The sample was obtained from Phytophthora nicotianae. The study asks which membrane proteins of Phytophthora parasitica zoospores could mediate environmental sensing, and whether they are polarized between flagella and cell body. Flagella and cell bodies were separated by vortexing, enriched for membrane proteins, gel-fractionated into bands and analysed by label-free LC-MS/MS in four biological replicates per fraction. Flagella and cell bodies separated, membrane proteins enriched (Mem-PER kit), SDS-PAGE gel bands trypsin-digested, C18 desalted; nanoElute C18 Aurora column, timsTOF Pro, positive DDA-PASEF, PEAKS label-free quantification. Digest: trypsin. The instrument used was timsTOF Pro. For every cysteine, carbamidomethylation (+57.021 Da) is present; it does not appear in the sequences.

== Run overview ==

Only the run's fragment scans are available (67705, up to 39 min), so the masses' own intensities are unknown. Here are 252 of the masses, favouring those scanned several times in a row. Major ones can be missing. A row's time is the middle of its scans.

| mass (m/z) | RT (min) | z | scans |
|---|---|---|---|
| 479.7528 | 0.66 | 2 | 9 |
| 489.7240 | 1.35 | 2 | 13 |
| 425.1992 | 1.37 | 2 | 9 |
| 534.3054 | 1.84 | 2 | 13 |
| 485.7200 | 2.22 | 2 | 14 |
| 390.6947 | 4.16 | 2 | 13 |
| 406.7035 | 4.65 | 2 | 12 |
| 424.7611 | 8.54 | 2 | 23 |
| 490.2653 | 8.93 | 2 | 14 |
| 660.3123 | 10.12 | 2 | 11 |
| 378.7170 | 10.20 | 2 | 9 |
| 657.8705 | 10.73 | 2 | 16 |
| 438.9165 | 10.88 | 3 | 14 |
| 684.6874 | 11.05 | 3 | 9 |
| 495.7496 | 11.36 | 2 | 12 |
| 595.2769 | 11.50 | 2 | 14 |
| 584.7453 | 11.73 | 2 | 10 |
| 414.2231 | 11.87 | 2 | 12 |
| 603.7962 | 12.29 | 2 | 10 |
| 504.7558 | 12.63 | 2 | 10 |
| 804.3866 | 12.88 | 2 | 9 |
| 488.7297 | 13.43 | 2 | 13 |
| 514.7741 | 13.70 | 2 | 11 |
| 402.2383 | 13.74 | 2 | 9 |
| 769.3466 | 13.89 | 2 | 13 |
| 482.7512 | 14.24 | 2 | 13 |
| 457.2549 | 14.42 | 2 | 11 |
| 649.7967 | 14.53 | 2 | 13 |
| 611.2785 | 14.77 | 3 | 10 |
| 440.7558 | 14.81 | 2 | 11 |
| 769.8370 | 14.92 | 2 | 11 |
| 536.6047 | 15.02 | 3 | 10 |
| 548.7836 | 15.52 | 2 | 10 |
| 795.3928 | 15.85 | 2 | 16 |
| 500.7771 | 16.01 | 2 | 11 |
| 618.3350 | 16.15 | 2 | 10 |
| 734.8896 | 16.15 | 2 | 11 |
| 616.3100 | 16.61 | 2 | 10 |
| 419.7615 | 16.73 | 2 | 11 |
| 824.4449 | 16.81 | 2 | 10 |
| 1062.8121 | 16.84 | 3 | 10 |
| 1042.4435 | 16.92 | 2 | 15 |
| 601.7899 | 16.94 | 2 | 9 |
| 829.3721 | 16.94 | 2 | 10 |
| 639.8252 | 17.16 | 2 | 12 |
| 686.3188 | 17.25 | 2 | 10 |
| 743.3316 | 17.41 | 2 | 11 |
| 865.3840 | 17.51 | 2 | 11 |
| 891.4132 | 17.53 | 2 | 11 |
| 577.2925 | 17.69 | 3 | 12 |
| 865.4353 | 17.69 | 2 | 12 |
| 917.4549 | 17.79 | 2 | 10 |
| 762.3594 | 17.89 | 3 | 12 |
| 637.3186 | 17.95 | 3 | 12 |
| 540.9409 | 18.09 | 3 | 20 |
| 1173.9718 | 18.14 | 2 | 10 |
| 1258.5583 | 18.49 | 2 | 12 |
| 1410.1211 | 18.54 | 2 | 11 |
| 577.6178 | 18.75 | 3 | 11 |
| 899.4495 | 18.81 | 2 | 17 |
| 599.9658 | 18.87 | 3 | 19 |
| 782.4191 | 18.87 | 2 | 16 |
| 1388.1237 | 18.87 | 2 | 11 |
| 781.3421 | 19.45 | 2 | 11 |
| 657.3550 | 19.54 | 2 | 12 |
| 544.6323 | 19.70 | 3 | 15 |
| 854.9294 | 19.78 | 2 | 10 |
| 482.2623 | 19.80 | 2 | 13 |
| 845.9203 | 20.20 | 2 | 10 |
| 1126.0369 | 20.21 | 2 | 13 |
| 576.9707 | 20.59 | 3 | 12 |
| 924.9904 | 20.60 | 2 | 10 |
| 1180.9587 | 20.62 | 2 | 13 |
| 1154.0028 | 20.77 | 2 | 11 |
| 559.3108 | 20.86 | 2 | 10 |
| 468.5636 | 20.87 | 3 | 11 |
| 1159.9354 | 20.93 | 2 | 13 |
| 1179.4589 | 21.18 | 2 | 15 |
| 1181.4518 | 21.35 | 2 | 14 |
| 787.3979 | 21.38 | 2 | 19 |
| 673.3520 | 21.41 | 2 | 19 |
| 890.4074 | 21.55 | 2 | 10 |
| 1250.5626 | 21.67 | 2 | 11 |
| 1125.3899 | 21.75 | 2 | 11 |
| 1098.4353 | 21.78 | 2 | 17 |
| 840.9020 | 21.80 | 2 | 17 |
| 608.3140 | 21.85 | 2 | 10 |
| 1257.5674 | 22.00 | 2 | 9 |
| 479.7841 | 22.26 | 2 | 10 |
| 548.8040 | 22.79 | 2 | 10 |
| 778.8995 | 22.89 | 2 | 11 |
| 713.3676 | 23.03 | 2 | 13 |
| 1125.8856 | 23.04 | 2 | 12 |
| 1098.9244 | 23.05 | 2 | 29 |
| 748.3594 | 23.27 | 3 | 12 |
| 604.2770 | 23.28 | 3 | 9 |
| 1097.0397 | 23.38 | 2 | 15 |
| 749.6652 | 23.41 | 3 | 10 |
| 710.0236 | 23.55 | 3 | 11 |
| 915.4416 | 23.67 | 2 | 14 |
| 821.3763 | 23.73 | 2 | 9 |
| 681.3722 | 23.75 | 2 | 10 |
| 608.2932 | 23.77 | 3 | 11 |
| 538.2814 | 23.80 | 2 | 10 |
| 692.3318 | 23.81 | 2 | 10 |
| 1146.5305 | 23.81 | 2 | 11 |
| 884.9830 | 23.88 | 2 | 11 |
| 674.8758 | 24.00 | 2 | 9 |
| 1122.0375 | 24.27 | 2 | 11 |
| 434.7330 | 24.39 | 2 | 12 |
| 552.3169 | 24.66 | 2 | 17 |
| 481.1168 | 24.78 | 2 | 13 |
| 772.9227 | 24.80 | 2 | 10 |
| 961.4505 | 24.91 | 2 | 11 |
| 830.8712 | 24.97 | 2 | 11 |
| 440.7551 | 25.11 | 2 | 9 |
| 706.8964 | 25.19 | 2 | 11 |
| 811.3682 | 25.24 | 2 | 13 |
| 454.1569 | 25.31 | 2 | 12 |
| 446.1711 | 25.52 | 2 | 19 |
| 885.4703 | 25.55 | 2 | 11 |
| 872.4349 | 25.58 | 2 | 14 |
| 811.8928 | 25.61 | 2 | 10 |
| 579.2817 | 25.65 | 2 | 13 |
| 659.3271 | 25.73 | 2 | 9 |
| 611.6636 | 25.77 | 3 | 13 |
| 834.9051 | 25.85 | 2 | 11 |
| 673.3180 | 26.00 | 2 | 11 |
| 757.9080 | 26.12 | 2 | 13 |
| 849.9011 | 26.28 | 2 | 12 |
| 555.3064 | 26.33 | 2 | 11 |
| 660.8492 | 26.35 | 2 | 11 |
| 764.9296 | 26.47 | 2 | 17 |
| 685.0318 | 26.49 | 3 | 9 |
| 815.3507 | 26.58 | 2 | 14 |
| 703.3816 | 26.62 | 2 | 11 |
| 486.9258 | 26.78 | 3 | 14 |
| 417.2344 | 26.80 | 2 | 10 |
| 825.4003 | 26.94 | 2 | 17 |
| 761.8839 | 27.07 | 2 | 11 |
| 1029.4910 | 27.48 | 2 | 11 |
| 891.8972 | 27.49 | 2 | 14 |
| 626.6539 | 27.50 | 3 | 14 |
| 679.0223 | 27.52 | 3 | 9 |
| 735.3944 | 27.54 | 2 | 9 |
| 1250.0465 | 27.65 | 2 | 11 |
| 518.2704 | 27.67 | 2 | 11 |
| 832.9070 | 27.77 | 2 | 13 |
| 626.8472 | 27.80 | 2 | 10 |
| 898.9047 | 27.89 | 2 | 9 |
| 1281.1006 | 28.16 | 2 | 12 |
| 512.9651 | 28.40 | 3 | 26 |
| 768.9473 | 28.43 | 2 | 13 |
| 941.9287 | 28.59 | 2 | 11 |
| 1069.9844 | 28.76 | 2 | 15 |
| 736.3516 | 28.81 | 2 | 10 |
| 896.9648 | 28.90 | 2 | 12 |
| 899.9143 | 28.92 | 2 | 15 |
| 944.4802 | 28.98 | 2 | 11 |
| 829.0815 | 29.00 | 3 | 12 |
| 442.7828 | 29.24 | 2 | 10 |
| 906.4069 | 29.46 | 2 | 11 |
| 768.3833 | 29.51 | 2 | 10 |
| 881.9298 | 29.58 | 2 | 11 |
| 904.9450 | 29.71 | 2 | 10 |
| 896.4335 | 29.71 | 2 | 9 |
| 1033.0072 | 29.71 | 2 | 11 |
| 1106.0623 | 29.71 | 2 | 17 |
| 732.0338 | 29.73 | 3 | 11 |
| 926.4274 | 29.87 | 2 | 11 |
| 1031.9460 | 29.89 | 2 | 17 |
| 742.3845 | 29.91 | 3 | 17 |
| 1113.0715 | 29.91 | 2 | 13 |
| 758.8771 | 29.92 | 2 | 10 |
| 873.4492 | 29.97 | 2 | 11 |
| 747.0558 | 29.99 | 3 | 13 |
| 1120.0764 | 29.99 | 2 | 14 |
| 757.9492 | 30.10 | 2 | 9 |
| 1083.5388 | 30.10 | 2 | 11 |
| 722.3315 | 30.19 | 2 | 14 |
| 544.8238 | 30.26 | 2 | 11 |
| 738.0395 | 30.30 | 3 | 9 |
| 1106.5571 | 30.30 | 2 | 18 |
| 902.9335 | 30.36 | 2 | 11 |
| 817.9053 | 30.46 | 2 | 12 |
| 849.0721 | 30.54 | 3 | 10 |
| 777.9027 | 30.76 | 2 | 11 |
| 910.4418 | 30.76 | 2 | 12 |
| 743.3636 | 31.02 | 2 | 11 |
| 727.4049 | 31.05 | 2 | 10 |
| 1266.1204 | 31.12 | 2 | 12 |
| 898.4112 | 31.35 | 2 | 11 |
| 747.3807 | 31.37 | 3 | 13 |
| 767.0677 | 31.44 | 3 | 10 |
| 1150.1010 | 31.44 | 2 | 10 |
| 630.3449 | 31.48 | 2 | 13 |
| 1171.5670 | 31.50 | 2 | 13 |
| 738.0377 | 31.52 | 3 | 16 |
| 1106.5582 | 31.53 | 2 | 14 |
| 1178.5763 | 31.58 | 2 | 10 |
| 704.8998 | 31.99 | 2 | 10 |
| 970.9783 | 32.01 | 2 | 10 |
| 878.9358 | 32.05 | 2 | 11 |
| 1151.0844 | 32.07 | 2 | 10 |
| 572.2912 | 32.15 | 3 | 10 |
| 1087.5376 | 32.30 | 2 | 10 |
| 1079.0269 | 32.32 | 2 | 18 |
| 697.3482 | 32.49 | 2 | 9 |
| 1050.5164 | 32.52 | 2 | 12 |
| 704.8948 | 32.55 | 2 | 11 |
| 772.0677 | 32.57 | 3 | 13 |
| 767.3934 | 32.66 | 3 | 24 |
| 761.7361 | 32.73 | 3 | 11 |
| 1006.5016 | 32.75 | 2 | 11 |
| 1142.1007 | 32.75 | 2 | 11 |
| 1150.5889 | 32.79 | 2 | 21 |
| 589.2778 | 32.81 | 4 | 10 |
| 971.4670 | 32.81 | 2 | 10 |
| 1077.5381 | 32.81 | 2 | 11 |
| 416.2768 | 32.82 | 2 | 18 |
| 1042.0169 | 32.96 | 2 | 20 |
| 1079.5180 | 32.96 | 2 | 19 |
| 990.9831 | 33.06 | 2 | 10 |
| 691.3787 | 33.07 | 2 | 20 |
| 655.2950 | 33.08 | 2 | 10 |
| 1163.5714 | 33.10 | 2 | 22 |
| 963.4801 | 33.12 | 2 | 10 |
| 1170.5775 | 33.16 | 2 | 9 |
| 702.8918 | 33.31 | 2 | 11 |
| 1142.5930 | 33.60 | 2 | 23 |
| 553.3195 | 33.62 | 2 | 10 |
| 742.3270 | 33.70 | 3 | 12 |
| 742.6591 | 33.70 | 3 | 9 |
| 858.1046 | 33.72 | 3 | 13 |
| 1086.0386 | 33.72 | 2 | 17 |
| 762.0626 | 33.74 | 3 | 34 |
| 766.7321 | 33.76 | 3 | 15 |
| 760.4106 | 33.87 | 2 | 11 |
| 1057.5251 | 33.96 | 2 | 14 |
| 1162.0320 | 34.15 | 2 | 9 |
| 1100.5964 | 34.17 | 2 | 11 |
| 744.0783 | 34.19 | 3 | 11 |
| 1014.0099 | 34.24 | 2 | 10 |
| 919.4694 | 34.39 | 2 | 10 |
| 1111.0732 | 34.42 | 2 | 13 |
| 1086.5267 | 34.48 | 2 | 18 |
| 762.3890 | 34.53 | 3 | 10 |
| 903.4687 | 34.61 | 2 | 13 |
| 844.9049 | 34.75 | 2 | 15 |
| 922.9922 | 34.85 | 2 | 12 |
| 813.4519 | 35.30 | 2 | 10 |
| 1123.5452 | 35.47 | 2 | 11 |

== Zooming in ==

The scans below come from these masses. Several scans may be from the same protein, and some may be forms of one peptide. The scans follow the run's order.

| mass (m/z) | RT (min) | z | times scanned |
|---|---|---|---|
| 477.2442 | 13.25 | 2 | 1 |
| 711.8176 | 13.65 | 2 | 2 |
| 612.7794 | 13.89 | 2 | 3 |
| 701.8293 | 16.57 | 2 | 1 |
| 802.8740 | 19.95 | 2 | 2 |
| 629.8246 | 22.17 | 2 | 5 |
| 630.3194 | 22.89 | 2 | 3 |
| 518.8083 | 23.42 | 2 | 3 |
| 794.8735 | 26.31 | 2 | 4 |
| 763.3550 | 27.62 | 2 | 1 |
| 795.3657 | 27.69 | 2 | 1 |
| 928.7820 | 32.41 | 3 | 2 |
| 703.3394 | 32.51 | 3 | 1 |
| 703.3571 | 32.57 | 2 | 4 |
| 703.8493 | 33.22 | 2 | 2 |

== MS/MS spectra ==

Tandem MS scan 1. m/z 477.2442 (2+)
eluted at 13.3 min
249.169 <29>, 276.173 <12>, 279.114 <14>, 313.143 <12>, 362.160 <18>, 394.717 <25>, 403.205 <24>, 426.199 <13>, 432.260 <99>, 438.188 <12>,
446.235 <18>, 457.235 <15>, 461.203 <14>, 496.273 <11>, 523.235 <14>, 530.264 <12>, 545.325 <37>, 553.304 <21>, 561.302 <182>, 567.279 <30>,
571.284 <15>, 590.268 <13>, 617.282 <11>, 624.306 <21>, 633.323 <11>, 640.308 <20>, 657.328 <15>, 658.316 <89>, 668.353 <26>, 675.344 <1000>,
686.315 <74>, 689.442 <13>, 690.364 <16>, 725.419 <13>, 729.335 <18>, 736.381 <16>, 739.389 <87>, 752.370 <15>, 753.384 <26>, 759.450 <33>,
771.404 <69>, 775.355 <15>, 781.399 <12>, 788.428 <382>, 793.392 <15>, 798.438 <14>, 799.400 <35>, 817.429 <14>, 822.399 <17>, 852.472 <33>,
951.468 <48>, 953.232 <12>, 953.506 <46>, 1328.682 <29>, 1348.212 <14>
Top hit: not identified

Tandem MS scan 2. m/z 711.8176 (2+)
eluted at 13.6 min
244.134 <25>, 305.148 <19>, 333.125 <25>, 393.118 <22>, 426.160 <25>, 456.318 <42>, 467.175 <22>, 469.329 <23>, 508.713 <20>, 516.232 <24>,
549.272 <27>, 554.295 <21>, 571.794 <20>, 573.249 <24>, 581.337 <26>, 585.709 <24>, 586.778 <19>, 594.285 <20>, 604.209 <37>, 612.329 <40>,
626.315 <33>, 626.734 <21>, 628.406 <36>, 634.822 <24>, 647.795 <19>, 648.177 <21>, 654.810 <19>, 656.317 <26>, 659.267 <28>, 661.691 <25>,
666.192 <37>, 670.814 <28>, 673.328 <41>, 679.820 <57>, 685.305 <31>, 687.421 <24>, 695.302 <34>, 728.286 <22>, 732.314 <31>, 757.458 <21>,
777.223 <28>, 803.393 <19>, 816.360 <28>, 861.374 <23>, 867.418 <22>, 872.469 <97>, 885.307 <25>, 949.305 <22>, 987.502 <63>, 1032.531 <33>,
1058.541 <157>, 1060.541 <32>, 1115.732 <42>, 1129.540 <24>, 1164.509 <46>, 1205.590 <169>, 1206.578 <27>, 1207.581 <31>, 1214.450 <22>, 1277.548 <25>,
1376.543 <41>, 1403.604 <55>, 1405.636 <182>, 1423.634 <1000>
Top hit: GCM[+15.9949]ADDEATPVIK
Posterior probability: 99%
Peak assignments: 456.318: y4, 594.285: y11-H2O++, 628.406: y6, 648.177: b6-H2O, 666.192: b6, 679.820: precursor-CH4SO++, 757.458: y7, 777.223: b7-H2O, 872.469: y8, 949.305: b9-H2O, 987.502: y9, 1058.541: y10, 1205.590: y11

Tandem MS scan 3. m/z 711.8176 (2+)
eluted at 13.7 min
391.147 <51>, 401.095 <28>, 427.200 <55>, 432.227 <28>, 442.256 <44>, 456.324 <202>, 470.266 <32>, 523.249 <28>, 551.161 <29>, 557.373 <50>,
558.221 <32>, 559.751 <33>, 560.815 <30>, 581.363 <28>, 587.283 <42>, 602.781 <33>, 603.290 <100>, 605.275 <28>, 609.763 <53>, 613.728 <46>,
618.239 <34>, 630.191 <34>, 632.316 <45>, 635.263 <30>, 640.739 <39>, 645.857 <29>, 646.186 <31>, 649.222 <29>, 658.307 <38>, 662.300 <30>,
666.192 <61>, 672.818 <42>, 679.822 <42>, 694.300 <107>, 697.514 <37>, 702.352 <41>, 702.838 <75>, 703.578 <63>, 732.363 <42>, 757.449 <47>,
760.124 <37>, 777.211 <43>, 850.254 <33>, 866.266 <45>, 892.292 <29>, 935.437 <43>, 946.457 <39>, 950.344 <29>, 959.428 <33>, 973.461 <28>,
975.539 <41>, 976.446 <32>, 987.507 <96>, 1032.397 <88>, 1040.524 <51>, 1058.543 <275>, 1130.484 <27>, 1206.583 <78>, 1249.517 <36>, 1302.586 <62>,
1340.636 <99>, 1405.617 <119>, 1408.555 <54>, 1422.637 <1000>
The same precursor as scan 2 and at about the same time. Shared peaks include that scan's b6, y4, y7, y9 and y10.
Top hit: GCM[+15.9949]ADDEATPVIK
Posterior probability: 99%
Peak assignments: 456.324: y4, 551.161: b5, 557.373: y5, 603.290: y11++, 666.192: b6, 679.822: precursor-CH4SO++, 757.449: y7, 777.211: b7-H2O, 866.266: b8, 987.507: y9, 1040.524: y10-H2O, 1058.543: y10, 1422.637: precursor

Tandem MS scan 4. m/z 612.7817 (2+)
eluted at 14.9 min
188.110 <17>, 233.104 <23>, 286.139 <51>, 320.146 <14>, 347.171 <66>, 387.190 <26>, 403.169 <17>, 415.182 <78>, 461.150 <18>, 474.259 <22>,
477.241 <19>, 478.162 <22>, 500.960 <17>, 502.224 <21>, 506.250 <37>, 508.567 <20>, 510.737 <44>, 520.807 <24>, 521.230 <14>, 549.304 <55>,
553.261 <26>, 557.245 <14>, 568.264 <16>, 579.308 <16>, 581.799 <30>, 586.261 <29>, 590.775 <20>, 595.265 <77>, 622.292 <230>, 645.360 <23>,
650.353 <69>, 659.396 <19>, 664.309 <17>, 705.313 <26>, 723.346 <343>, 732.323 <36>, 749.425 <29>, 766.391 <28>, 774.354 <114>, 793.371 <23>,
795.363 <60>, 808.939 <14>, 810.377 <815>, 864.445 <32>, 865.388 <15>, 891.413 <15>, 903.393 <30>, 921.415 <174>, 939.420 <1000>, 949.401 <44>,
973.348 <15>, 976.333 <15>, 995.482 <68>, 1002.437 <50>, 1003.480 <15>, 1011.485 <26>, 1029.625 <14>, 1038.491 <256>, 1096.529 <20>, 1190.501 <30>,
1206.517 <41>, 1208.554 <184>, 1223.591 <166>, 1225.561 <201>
Top hit: DAVESTFQGDR
Posterior probability: 99%
Peak assignments: 286.139: b3, 347.171: y3, 387.190: a4, 415.182: b4, 502.224: b5, 510.737: y9-H2O++, 622.292: y5, 723.346: y6, 732.323: b7-H2O, 810.377: y7, 921.415: y8-H2O, 939.420: y8, 1038.491: y9

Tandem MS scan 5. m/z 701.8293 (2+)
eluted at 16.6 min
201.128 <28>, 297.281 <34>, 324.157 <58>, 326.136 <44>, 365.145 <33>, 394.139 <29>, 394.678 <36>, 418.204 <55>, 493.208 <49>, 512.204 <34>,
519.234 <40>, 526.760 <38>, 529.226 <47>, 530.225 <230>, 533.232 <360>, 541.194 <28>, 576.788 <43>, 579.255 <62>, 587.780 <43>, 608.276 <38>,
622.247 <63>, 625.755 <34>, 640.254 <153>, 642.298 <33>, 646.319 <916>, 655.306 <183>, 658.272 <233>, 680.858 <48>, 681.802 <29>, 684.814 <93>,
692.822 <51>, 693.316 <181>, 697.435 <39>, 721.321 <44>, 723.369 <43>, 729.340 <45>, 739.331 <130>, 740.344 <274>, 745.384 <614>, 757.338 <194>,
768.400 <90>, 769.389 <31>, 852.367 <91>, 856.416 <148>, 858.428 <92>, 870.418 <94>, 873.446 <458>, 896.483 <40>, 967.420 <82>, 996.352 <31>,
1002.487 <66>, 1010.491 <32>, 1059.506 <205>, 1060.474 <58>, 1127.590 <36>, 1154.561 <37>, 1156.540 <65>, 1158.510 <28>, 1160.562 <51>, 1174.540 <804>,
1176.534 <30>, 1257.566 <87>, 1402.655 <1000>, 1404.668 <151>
Top hit: EVDGEQVLDNER
Posterior probability: 99%
Peak assignments: 326.136: b3-H2O, 418.204: y3, 512.204: b5-H2O, 533.232: y4, 579.255: y10-NH3++, 587.780: y10++, 640.254: b6-H2O, 646.319: y5, 658.272: b6, 692.822: precursor-H2O++, 693.316: precursor-NH3++, 729.340: a7, 739.331: b7-H2O, 745.384: y6, 757.338: b7, 856.416: y7-NH3, 870.418: b8, 873.446: y7, 1002.487: y8, 1059.506: y9, 1156.540: y10-H2O, 1174.540: y10, 1402.655: precursor

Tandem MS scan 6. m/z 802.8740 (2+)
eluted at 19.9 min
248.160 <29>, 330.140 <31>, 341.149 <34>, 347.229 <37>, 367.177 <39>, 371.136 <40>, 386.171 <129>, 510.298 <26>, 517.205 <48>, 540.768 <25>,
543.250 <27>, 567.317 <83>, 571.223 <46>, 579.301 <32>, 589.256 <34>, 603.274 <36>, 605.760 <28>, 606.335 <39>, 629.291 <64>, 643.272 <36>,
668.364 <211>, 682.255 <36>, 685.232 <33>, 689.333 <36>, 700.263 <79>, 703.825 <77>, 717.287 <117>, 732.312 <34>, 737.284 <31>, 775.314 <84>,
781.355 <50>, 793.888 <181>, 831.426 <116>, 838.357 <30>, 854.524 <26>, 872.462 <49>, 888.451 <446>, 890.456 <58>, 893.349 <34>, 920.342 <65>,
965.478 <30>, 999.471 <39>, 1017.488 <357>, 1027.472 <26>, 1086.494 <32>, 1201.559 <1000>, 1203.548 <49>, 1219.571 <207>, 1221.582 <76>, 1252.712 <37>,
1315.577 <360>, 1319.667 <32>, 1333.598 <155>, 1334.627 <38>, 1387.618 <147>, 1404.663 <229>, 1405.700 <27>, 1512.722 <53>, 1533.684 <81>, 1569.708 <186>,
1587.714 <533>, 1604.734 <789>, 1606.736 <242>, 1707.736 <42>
Top hit: AEANW[+15.9949]EGYTGYVTK
Posterior probability: 90%
Peak assignments: 248.160: y2, 347.229: y3, 386.171: b4, 510.298: y4, 517.205: int. EANW[+15.9949], 567.317: y5, 571.223: b5-NH3, 668.364: y6, 700.263: b6-NH3, 717.287: b6, 831.426: y7, 888.451: y8, 920.342: b8-NH3, 999.471: y9-H2O, 1017.488: y9, 1201.559: y10-H2O, 1219.571: y10, 1315.577: y11-H2O, 1333.598: y11, 1387.618: y12-NH3, 1404.663: y12, 1533.684: y13, 1604.734: precursor

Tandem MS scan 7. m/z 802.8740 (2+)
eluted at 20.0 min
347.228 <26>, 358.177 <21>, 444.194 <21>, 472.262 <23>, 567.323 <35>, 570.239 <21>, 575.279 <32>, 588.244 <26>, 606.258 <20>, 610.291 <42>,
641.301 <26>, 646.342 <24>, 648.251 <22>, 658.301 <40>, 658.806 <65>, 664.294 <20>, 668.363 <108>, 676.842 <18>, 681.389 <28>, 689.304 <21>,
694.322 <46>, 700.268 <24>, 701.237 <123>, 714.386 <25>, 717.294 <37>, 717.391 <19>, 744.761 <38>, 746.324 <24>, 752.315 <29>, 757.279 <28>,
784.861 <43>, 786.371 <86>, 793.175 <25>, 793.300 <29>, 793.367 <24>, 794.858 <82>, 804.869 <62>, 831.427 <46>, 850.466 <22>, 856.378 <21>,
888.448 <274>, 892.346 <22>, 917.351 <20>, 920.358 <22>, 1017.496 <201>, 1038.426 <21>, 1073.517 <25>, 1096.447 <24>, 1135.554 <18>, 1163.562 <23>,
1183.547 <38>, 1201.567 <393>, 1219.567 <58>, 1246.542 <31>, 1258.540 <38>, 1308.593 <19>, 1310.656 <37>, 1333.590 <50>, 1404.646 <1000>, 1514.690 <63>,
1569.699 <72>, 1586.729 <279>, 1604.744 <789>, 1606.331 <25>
Same precursor as scan 6 and at about the same time. Recurring here: that scan's y5, y6, y7, y8, y9, y10, y11 and y12.
Top hit: AEANW[+15.9949]EGYTGYVTK
Posterior probability: 90%
Peak assignments: 347.228: y3, 567.323: y5, 570.239: b5-H2O, 588.244: b5, 610.291: y10++, 658.301: y11-H2O++, 658.806: y11-NH3++, 668.363: y6, 694.322: y12-NH3++, 700.268: b6-NH3, 717.294: b6, 757.279: b7-NH3, 831.427: y7, 888.448: y8, 920.358: b8-NH3, 1017.496: y9, 1038.426: b9, 1201.567: y10-H2O, 1219.567: y10, 1333.590: y11, 1404.646: y12

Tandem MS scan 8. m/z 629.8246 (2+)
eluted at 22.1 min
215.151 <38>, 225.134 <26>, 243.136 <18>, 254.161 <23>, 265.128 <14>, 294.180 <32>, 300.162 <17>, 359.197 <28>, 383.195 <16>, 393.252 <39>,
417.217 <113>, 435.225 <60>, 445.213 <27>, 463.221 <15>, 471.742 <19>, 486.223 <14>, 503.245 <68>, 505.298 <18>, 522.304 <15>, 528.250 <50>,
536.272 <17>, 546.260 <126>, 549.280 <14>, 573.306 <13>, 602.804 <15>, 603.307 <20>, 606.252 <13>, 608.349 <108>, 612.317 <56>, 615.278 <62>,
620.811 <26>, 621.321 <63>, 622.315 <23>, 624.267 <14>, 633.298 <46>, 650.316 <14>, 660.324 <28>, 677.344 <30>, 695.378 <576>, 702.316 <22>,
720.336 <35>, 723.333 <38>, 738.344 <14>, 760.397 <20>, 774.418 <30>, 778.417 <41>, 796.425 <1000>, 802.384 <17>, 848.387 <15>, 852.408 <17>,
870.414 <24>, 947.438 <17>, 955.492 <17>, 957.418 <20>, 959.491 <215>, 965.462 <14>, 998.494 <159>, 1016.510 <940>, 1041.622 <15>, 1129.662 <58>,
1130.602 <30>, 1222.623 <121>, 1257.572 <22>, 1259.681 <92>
Top hit: ELGYTSSQVFK
Posterior probability: 99%
Peak assignments: 243.136: b2, 294.180: y2, 393.252: y3, 435.225: a4, 445.213: b4-H2O, 463.221: b4, 546.260: b5-H2O, 608.349: y5, 620.811: precursor-H2O++, 633.298: b6-H2O, 695.378: y6, 738.344: b7, 778.417: y7-H2O, 796.425: y7, 848.387: b8-H2O, 959.491: y8, 965.462: b9, 998.494: y9-H2O, 1016.510: y9

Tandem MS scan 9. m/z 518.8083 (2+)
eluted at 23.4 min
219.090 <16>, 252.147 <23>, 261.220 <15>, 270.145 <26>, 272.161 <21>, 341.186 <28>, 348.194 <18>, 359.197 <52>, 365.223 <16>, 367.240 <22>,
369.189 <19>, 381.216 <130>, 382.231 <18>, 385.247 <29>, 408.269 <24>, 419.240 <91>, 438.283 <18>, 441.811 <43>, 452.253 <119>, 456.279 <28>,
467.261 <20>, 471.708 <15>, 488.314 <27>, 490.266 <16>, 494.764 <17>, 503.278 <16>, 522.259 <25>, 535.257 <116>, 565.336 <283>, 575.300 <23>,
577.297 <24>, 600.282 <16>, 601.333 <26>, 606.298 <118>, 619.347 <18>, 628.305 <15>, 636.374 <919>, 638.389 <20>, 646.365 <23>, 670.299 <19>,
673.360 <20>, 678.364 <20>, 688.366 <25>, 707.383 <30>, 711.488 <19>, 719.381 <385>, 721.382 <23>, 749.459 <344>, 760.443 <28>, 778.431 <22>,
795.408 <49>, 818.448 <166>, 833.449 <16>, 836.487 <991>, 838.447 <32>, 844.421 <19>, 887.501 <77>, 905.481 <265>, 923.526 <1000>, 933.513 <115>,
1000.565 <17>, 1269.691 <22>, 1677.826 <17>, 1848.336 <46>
Top hit: LSSIALAYAK
Posterior probability: 99%
Peak assignments: 270.145: b3-H2O, 272.161: int. SIA, 348.194: int. LAY, 359.197: int. SSIA, 381.216: y3, 385.247: int. SIAL, 452.253: y4, 565.336: y5, 619.347: y6-NH3, 636.374: y6, 638.389: b7-H2O, 749.459: y7, 836.487: y8, 923.526: y9
Likely interfering peptide: MSVLADCLK/2 at m/z 518.76, with 535.257: y4, 606.298: y5, 719.381: y6, 818.448: y7, 905.481: y8

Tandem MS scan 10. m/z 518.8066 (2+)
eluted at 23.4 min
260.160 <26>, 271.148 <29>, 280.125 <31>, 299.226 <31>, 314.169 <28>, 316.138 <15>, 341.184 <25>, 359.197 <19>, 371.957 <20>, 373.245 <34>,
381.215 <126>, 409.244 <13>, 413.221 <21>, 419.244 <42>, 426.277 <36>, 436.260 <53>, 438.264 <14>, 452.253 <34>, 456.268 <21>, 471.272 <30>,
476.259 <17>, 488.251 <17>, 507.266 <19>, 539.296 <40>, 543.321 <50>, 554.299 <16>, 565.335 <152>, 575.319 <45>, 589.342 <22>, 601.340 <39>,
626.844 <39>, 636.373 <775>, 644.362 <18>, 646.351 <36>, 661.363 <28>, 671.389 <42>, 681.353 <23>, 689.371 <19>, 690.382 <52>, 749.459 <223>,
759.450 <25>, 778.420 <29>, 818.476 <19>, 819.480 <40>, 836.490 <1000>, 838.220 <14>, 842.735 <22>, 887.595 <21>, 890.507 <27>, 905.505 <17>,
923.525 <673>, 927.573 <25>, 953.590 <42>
Same precursor as scan 9 and at about the same time. Shared peaks include that scan's y3, y4, y5, y6, y7, y8 and y9.
Top hit: LSSIALAYAK
Posterior probability: 99%
Peak assignments: 260.160: a3, 359.197: int. SSIA, 381.215: y3, 452.253: y4, 565.335: y5, 636.373: y6, 749.459: y7, 818.476: y8-H2O, 836.490: y8, 890.507: b9, 905.505: y9-H2O, 923.525: y9

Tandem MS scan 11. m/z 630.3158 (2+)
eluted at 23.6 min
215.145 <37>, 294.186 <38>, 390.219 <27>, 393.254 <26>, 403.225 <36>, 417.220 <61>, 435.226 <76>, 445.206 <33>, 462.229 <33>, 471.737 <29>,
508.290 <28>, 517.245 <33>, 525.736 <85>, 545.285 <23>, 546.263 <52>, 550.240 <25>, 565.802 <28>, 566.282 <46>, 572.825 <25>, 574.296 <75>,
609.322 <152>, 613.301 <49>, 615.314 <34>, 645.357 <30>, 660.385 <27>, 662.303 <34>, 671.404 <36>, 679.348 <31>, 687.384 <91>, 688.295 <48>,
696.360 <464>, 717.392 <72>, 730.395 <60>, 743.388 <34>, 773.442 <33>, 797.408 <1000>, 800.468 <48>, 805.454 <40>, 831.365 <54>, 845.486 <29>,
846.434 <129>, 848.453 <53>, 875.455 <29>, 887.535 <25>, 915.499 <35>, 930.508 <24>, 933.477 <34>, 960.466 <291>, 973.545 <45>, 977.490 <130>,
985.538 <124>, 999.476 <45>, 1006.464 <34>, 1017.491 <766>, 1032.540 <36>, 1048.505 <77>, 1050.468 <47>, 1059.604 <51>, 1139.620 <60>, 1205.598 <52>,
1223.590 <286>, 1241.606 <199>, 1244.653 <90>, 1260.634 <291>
Relative to scan 8, the neutral mass is about 0.98 Da heavier. The peaks in common include that scan's y2 and y3. Moved by the same mass: that scan's y5 to 609.322, y6 to 696.360, y7 to 797.408, y8 to 960.466, y9 to 1017.491.
Top hit: ELGYTSSQ[+0.9840]VFK
Posterior probability: 95%
Peak assignments: 294.186: y2, 393.254: y3, 435.226: int. LGYT, 445.206: b4-H2O, 471.737: y8-H2O++, 546.263: b5-H2O, 565.802: y10++, 609.322: y5, 696.360: y6, 797.408: y7, 960.466: y8, 999.476: y9-H2O, 1017.491: y9

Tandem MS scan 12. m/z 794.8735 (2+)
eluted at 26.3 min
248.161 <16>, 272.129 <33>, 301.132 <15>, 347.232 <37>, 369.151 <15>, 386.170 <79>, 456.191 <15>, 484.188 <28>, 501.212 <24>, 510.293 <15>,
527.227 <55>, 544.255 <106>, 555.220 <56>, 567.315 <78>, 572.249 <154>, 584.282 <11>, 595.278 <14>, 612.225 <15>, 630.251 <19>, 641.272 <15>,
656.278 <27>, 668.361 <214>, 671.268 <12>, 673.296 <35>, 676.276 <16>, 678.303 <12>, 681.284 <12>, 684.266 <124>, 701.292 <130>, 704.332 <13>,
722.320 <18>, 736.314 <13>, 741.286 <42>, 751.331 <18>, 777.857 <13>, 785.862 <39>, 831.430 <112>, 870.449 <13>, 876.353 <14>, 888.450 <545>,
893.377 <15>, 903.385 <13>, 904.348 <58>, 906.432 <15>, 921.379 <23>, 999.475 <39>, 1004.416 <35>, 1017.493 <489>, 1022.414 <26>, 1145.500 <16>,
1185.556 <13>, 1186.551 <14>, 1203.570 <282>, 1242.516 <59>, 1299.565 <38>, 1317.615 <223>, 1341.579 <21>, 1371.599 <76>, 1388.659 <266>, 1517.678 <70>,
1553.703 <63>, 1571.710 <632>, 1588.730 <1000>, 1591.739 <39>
Relative to scan 6, this peptide measures about 16.00 Da lighter. The peaks in common include that scan's y2, y3, y4, y5, y6, y7, y8 and y9. Moved by the same mass: scan 6's b6 to 701.292, y10 to 1203.570, y11 to 1317.615, y12 to 1388.659, y13 to 1517.678.
Top hit: AEANWEGYTGYVTK
Posterior probability: 99%
Peak assignments: 248.161: y2, 272.129: b3, 301.132: int. NW, 347.232: y3, 386.170: b4, 501.212: int. EANW, 510.293: y4, 544.255: a5, 555.220: b5-NH3, 567.315: y5, 572.249: b5, 668.361: y6, 673.296: a6, 684.266: b6-NH3, 701.292: b6, 741.286: b7-NH3, 785.862: precursor-H2O++, 831.430: y7, 870.449: y8-H2O, 888.450: y8, 893.377: a8, 904.348: b8-NH3, 921.379: b8, 999.475: y9-H2O, 1004.416: b9-H2O, 1017.493: y9, 1022.414: b9, 1185.556: y10-H2O, 1186.551: y10-NH3, 1203.570: y10, 1242.516: b11, 1317.615: y11, 1341.579: b12, 1388.659: y12, 1517.678: y13, 1588.730: precursor

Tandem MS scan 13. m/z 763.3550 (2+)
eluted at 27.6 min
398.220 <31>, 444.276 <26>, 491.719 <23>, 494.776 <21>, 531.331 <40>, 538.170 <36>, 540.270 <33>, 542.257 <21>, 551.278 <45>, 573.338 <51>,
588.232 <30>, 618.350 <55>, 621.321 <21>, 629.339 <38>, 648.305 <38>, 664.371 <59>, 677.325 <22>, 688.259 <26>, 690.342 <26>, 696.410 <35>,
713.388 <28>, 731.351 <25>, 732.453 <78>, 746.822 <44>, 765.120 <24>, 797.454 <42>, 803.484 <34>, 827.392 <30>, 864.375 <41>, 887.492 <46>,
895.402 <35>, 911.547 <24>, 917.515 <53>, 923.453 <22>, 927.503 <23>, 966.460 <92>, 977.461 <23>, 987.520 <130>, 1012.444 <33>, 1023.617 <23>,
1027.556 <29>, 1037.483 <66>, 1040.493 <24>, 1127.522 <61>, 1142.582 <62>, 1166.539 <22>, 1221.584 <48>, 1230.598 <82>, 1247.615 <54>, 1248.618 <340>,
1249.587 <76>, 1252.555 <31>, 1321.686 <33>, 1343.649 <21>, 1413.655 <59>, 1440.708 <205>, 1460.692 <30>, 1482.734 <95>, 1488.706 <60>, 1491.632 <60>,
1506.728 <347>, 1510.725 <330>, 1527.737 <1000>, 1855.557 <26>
Top hit: DYGDSTNSLEAVVR
Posterior probability: 90%
Peak assignments: 494.776: y9++, 538.170: b5, 573.338: y5, 887.492: y8, 1230.598: y12-NH3, 1247.615: y12, 1252.555: b12

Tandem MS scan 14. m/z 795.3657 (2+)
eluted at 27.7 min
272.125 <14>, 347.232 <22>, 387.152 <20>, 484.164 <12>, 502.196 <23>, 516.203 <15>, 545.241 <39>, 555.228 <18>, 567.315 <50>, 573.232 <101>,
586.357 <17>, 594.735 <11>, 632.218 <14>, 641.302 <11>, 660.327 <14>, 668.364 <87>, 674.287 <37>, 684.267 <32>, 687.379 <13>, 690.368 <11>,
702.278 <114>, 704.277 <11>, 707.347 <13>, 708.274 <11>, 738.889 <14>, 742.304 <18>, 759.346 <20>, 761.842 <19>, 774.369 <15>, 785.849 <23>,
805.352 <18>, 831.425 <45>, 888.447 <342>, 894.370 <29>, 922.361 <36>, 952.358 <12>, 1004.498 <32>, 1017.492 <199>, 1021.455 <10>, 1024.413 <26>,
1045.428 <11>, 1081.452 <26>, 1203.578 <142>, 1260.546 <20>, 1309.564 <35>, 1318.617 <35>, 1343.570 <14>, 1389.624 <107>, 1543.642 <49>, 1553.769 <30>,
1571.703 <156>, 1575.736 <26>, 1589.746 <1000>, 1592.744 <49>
Compared with scan 12, this peptide measures about 0.98 Da heavier. The peaks in common include scan 12's b3, y3, y5, y6, y7, y8, y9 and y10. Shifted by that mass: that scan's b4 to 387.152, b5 to 573.232, b6 to 702.278, b8 to 922.361, y12 to 1389.624.
Top hit: AEAN[+0.9840]WEGYTGYVTK
Posterior probability: 99%
Peak assignments: 272.125: b3, 347.232: y3, 387.152: b4, 502.196: int. EAN[+0.9840]W, 545.241: a5, 555.228: b5-H2O, 567.315: y5, 573.232: b5, 668.364: y6, 684.267: b6-H2O, 702.278: b6, 831.425: y7, 888.447: y8, 894.370: a8, 922.361: b8, 1017.492: y9, 1203.578: y10, 1389.624: y12

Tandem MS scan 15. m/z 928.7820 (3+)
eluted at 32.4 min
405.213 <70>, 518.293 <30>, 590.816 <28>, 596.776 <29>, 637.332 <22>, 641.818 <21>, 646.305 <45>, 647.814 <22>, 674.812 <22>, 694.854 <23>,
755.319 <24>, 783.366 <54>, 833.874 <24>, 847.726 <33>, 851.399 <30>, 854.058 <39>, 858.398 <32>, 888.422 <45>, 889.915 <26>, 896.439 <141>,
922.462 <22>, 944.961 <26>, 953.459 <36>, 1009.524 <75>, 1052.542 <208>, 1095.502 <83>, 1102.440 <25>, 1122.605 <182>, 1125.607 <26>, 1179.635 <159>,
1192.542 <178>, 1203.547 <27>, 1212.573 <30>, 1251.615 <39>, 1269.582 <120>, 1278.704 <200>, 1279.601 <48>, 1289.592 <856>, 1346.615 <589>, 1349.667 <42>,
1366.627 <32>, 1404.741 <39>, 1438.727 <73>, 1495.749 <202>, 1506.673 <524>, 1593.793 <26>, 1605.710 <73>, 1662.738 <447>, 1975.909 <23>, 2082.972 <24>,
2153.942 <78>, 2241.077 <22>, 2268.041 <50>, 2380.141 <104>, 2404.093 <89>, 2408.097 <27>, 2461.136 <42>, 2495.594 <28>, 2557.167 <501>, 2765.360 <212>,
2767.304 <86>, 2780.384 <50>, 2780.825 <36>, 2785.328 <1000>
Top hit: LLPGPSDESLIGVCGPPPM[+15.9949]M[+15.9949]DAISGNK
Posterior probability: 99%
Peak assignments: 405.213: y4, 518.293: y5, 596.776: y11++, 851.399: y8, 888.422: y17++, 896.439: b9, 944.961: y18++, 1009.524: b10, 1095.502: y10, 1122.605: b11, 1179.635: b12, 1192.542: y11, 1278.704: b13, 1279.601: y25++, 1289.592: y12, 1346.615: y13, 1438.727: b14, 1495.749: b15, 1506.673: y14, 1605.710: y15, 1662.738: y16, 1975.909: y19, 2380.141: b23, 2404.093: y23, 2461.136: y24

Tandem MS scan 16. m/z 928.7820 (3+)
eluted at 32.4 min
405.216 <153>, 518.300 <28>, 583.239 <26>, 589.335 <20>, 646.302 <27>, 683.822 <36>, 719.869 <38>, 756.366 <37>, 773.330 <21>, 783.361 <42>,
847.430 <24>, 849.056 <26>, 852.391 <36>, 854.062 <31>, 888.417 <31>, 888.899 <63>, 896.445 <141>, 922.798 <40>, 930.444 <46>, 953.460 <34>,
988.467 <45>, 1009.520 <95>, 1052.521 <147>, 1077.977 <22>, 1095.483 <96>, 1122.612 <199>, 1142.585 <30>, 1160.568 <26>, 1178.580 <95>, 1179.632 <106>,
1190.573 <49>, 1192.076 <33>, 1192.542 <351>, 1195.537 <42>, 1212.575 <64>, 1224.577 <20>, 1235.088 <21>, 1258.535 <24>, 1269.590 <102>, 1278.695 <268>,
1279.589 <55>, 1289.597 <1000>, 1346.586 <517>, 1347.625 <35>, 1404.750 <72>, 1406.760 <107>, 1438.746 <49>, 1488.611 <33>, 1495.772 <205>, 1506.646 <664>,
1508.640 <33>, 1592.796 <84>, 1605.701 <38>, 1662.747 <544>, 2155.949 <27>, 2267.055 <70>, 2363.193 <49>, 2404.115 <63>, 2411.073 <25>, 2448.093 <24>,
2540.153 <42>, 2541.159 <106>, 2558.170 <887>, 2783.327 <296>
Same precursor as scan 15 and at about the same time. Recurring here: that scan's y12, y13, y14, y15, y16, y17++, y23 and y25++.
Top hit: LLPGPSDESLIGVCGPPPM[+15.9949]M[+15.9949]DAISGNK
Posterior probability: 99%
Peak assignments: 405.216: y4, 518.300: y5, 583.239: int. PGPSDE, 589.335: y6, 888.417: y17++, 896.445: b9, 922.798: precursor-H2O+++, 988.467: y19++, 1009.520: b10, 1095.483: y10, 1122.612: b11, 1179.632: b12, 1192.542: y11, 1278.695: b13, 1279.589: y25++, 1289.597: y12, 1346.586: y13, 1438.746: b14, 1488.611: y14-H2O, 1495.772: b15, 1506.646: y14, 1592.796: b16, 1605.701: y15, 1662.747: y16, 2267.055: b22, 2404.115: y23, 2540.153: y25-H2O, 2541.159: y25-NH3, 2558.170: y25

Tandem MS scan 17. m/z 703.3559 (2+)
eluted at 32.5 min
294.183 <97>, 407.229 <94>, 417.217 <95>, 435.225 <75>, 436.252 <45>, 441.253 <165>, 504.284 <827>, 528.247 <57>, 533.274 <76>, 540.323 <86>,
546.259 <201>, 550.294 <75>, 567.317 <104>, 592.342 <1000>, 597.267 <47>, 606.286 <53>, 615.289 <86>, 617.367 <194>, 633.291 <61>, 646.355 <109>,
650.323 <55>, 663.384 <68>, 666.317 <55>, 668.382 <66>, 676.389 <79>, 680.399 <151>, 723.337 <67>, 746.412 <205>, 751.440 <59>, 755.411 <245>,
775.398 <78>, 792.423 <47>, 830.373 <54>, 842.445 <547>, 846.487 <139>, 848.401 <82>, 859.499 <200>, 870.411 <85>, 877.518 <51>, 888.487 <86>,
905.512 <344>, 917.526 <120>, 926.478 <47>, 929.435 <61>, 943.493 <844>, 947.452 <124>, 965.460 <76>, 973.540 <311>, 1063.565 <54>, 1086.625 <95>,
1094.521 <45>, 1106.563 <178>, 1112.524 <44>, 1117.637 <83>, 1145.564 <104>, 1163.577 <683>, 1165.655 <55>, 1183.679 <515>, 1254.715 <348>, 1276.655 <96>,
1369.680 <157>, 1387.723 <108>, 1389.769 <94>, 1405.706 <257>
Against scan 8, this peptide measures about 147.06 Da heavier. Shared peaks include that scan's b9. Shifted by that mass: scan 8's y2 to 441.253 (y3 here), y3 to 540.323 (y4 here), y5 to 755.411 (y6 here), y6 to 842.445 (y7 here), y7 to 943.493 (y8 here).
Top hit: ELGYTSSQVFKF
Posterior probability: 99%
Peak assignments: 294.183: y2, 435.225: int. LGYT, 441.253: y3, 540.323: y4, 546.259: b5-H2O, 633.291: b6-H2O, 668.382: y5, 755.411: y6, 842.445: y7, 926.478: y8-NH3, 943.493: y8, 947.452: b9-H2O, 965.460: b9, 1094.521: b10-H2O, 1106.563: y9, 1112.524: b10, 1145.564: y10-H2O, 1163.577: y10, 1276.655: y11, 1405.706: precursor

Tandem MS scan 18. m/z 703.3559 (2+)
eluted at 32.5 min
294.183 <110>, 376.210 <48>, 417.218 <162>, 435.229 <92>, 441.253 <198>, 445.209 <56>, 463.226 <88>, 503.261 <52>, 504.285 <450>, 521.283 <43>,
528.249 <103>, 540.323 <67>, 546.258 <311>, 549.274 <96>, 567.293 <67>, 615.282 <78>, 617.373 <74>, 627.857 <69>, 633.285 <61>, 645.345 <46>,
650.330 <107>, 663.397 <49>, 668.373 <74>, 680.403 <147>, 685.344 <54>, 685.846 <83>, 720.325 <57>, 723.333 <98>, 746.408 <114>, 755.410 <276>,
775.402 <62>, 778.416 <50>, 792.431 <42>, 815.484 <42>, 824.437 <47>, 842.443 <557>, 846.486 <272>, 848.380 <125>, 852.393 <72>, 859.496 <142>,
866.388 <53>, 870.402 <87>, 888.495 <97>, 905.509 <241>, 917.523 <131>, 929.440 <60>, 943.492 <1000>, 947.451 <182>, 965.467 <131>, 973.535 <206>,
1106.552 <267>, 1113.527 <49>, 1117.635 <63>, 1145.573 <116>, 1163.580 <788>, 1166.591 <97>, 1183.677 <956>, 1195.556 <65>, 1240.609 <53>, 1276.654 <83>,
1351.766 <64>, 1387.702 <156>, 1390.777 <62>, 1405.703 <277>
The same precursor as scan 17 and at about the same time. The peaks in common include that scan's y4, y5, y6, y7, y8, y9, y10 and y11.
Top hit: ELGYTSSQVFKF
Posterior probability: 99%
Peak assignments: 294.183: y2, 441.253: y3, 445.209: b4-H2O, 463.226: b4, 540.323: y4, 546.258: b5-H2O, 633.285: b6-H2O, 668.373: y5, 720.325: b7-H2O, 755.410: y6, 824.437: y7-H2O, 842.443: y7, 848.380: b8-H2O, 866.388: b8, 943.492: y8, 947.451: b9-H2O, 965.467: b9, 1106.552: y9, 1145.573: y10-H2O, 1163.580: y10, 1240.609: b11, 1276.654: y11, 1405.703: precursor

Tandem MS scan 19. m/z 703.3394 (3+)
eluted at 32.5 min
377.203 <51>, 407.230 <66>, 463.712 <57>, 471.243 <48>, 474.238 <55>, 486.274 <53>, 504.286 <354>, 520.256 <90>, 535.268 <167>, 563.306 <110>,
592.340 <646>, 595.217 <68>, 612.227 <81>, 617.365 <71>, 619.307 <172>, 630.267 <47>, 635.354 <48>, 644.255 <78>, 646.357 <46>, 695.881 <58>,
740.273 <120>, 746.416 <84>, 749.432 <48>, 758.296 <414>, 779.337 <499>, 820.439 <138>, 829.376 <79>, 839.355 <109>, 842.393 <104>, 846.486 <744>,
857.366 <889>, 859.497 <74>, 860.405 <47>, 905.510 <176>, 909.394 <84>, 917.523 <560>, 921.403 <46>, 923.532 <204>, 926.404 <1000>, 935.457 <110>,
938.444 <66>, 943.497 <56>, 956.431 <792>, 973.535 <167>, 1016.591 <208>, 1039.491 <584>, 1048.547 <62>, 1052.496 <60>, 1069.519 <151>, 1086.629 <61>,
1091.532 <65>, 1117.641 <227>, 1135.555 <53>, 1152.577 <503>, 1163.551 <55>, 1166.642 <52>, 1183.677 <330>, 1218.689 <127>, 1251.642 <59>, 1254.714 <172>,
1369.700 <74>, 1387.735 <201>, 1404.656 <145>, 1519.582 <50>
Top hit: NPDDSTQVVLIFCNQTEK
Posterior probability: 90%
Peak assignments: 377.203: y3, 463.712: y7++, 612.227: b6-H2O, 619.307: y5, 644.255: int. PDDSTQ, 758.296: b7, 779.337: y6, 829.376: a8, 839.355: b8-H2O, 857.366: b8, 926.404: y7, 956.431: b9, 1039.491: y8, 1052.496: b10-NH3, 1069.519: b10, 1135.555: y9-NH3, 1152.577: y9, 1251.642: y10
Likely interfering peptide: WTTVAPSVLFQR/2 at m/z 702.89, with 749.432: y6, 846.486: y7, 917.523: y8, 1016.591: y9, 1117.641: y10, 1218.689: y11

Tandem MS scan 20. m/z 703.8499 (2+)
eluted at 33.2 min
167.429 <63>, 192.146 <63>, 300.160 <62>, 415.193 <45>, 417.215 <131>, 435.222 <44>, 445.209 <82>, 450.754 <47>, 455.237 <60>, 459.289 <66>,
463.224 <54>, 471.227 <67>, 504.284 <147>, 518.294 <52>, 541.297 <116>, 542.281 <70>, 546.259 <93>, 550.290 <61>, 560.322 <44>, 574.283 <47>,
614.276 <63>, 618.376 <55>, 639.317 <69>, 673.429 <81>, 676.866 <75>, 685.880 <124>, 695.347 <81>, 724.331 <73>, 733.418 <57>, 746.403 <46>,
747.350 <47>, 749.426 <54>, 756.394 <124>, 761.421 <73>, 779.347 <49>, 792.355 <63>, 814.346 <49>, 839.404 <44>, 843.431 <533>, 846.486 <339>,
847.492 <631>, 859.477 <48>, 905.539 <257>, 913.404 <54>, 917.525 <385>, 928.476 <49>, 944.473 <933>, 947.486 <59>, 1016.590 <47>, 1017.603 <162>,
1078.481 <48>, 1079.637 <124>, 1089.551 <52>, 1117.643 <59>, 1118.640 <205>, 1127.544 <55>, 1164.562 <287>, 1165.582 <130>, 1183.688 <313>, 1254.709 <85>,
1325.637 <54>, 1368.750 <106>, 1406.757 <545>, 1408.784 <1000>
Against scan 17, the neutral mass is about 0.99 Da heavier. Shifted by that mass: that scan's y6 to 756.394, y7 to 843.431, y8 to 944.473, y10 to 1164.562.
Top hit: ELGYTSSQ[+0.9840]VFKF
Posterior probability: 75%
Peak assignments: 300.160: b3, 445.209: b4-H2O, 463.224: b4, 504.284: int. Q[+0.9840]VFK, 546.259: b5-H2O, 639.317: y11++, 756.394: y6, 843.431: y7, 944.473: y8, 1164.562: y10

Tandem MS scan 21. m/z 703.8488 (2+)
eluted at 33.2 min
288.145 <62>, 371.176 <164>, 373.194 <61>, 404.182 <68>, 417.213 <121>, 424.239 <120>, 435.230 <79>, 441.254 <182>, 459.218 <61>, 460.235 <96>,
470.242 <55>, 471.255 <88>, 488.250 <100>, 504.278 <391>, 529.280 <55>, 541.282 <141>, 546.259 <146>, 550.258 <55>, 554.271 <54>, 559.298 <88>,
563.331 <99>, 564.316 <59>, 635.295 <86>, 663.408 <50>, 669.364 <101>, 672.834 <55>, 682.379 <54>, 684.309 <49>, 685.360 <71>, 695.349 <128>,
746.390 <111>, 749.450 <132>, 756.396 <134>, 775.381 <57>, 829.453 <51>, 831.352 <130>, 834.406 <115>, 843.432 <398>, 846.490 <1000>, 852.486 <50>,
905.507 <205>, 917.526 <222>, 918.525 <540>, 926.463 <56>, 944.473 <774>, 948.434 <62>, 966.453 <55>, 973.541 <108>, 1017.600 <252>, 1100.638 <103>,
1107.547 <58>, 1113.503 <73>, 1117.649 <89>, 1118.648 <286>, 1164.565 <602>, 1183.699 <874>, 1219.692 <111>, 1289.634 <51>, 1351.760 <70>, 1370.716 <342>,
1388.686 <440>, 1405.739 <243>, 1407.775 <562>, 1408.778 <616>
Compared with scan 17, this peptide measures about 0.99 Da heavier. Shared peaks include that scan's y3. Moved by the same mass: that scan's b9 to 966.453, b10 to 1113.503, y5 to 669.364, y6 to 756.396, y7 to 843.432.
Top hit: ELGYTSSQ[+0.9840]VFKF
Posterior probability: 98%
Peak assignments: 441.254: y3, 546.259: b5-H2O, 554.271: y9++, 669.364: y5, 695.349: precursor-NH3++, 756.396: y6, 843.432: y7, 926.463: y8-H2O, 944.473: y8, 948.434: b9-H2O, 966.453: b9, 1107.547: y9, 1113.503: b10, 1164.565: y10

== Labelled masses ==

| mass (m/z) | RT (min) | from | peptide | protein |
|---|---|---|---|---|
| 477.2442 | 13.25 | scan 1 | unknown | - |
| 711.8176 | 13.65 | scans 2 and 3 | GCM[+15.9949]ADDEATPVIK | Delta-aminolevulinic acid dehydratase (W2LMP0) |
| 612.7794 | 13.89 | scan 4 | DAVESTFQGDR | Delta-aminolevulinic acid dehydratase (W2LMP0) |
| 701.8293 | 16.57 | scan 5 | EVDGEQVLDNER | Delta-aminolevulinic acid dehydratase (W2LMP0) |
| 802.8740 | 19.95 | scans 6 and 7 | AEANW[+15.9949]EGYTGYVTK | cytochrome-b5 reductase (W2GA58) |
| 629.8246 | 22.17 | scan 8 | ELGYTSSQVFK | cytochrome-b5 reductase (W2GA58) |
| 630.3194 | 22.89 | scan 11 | ELGYTSSQ[+0.9840]VFK | cytochrome-b5 reductase (W2GA58) |
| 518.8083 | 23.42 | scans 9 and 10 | LSSIALAYAK | Delta-aminolevulinic acid dehydratase (W2LMP0) |
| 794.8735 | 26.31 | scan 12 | AEANWEGYTGYVTK | cytochrome-b5 reductase (W2GA58) |
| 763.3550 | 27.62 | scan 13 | DYGDSTNSLEAVVR | Delta-aminolevulinic acid dehydratase (W2LMP0) |
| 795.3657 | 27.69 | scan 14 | AEAN[+0.9840]WEGYTGYVTK | cytochrome-b5 reductase (W2GA58) |
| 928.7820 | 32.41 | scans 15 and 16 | LLPGPSDESLIGVCGPPPM[+15.9949]M[+15.9949]DAISGNK | cytochrome-b5 reductase (W2GA58) |
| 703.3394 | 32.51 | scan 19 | NPDDSTQVVLIFCNQTEK | cytochrome-b5 reductase (W2GA58) |
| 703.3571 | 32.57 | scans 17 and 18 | ELGYTSSQVFKF | cytochrome-b5 reductase (W2GA58) |
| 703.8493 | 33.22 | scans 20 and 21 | ELGYTSSQ[+0.9840]VFKF | cytochrome-b5 reductase (W2GA58) |

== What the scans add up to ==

- Scans 2, 3, 4, 5, 9, 10 and 13: 5 peptides of Delta-aminolevulinic acid dehydratase (AM587_10017375, W2LMP0). These scans cover residues 89-101, 135-146, 151-160, 210-220 and 285-298 of its 327 residues.
- Scans 6, 7, 8, 11, 12, 14, 15, 16, 17, 18, 19 and 21: 5 peptides of cytochrome-b5 reductase (AM587_10008683, W2GA58). These scans cover residues 181-198, 225-238, 244-270 and 285-296 of its 296 residues. Scan 20 may belong here too.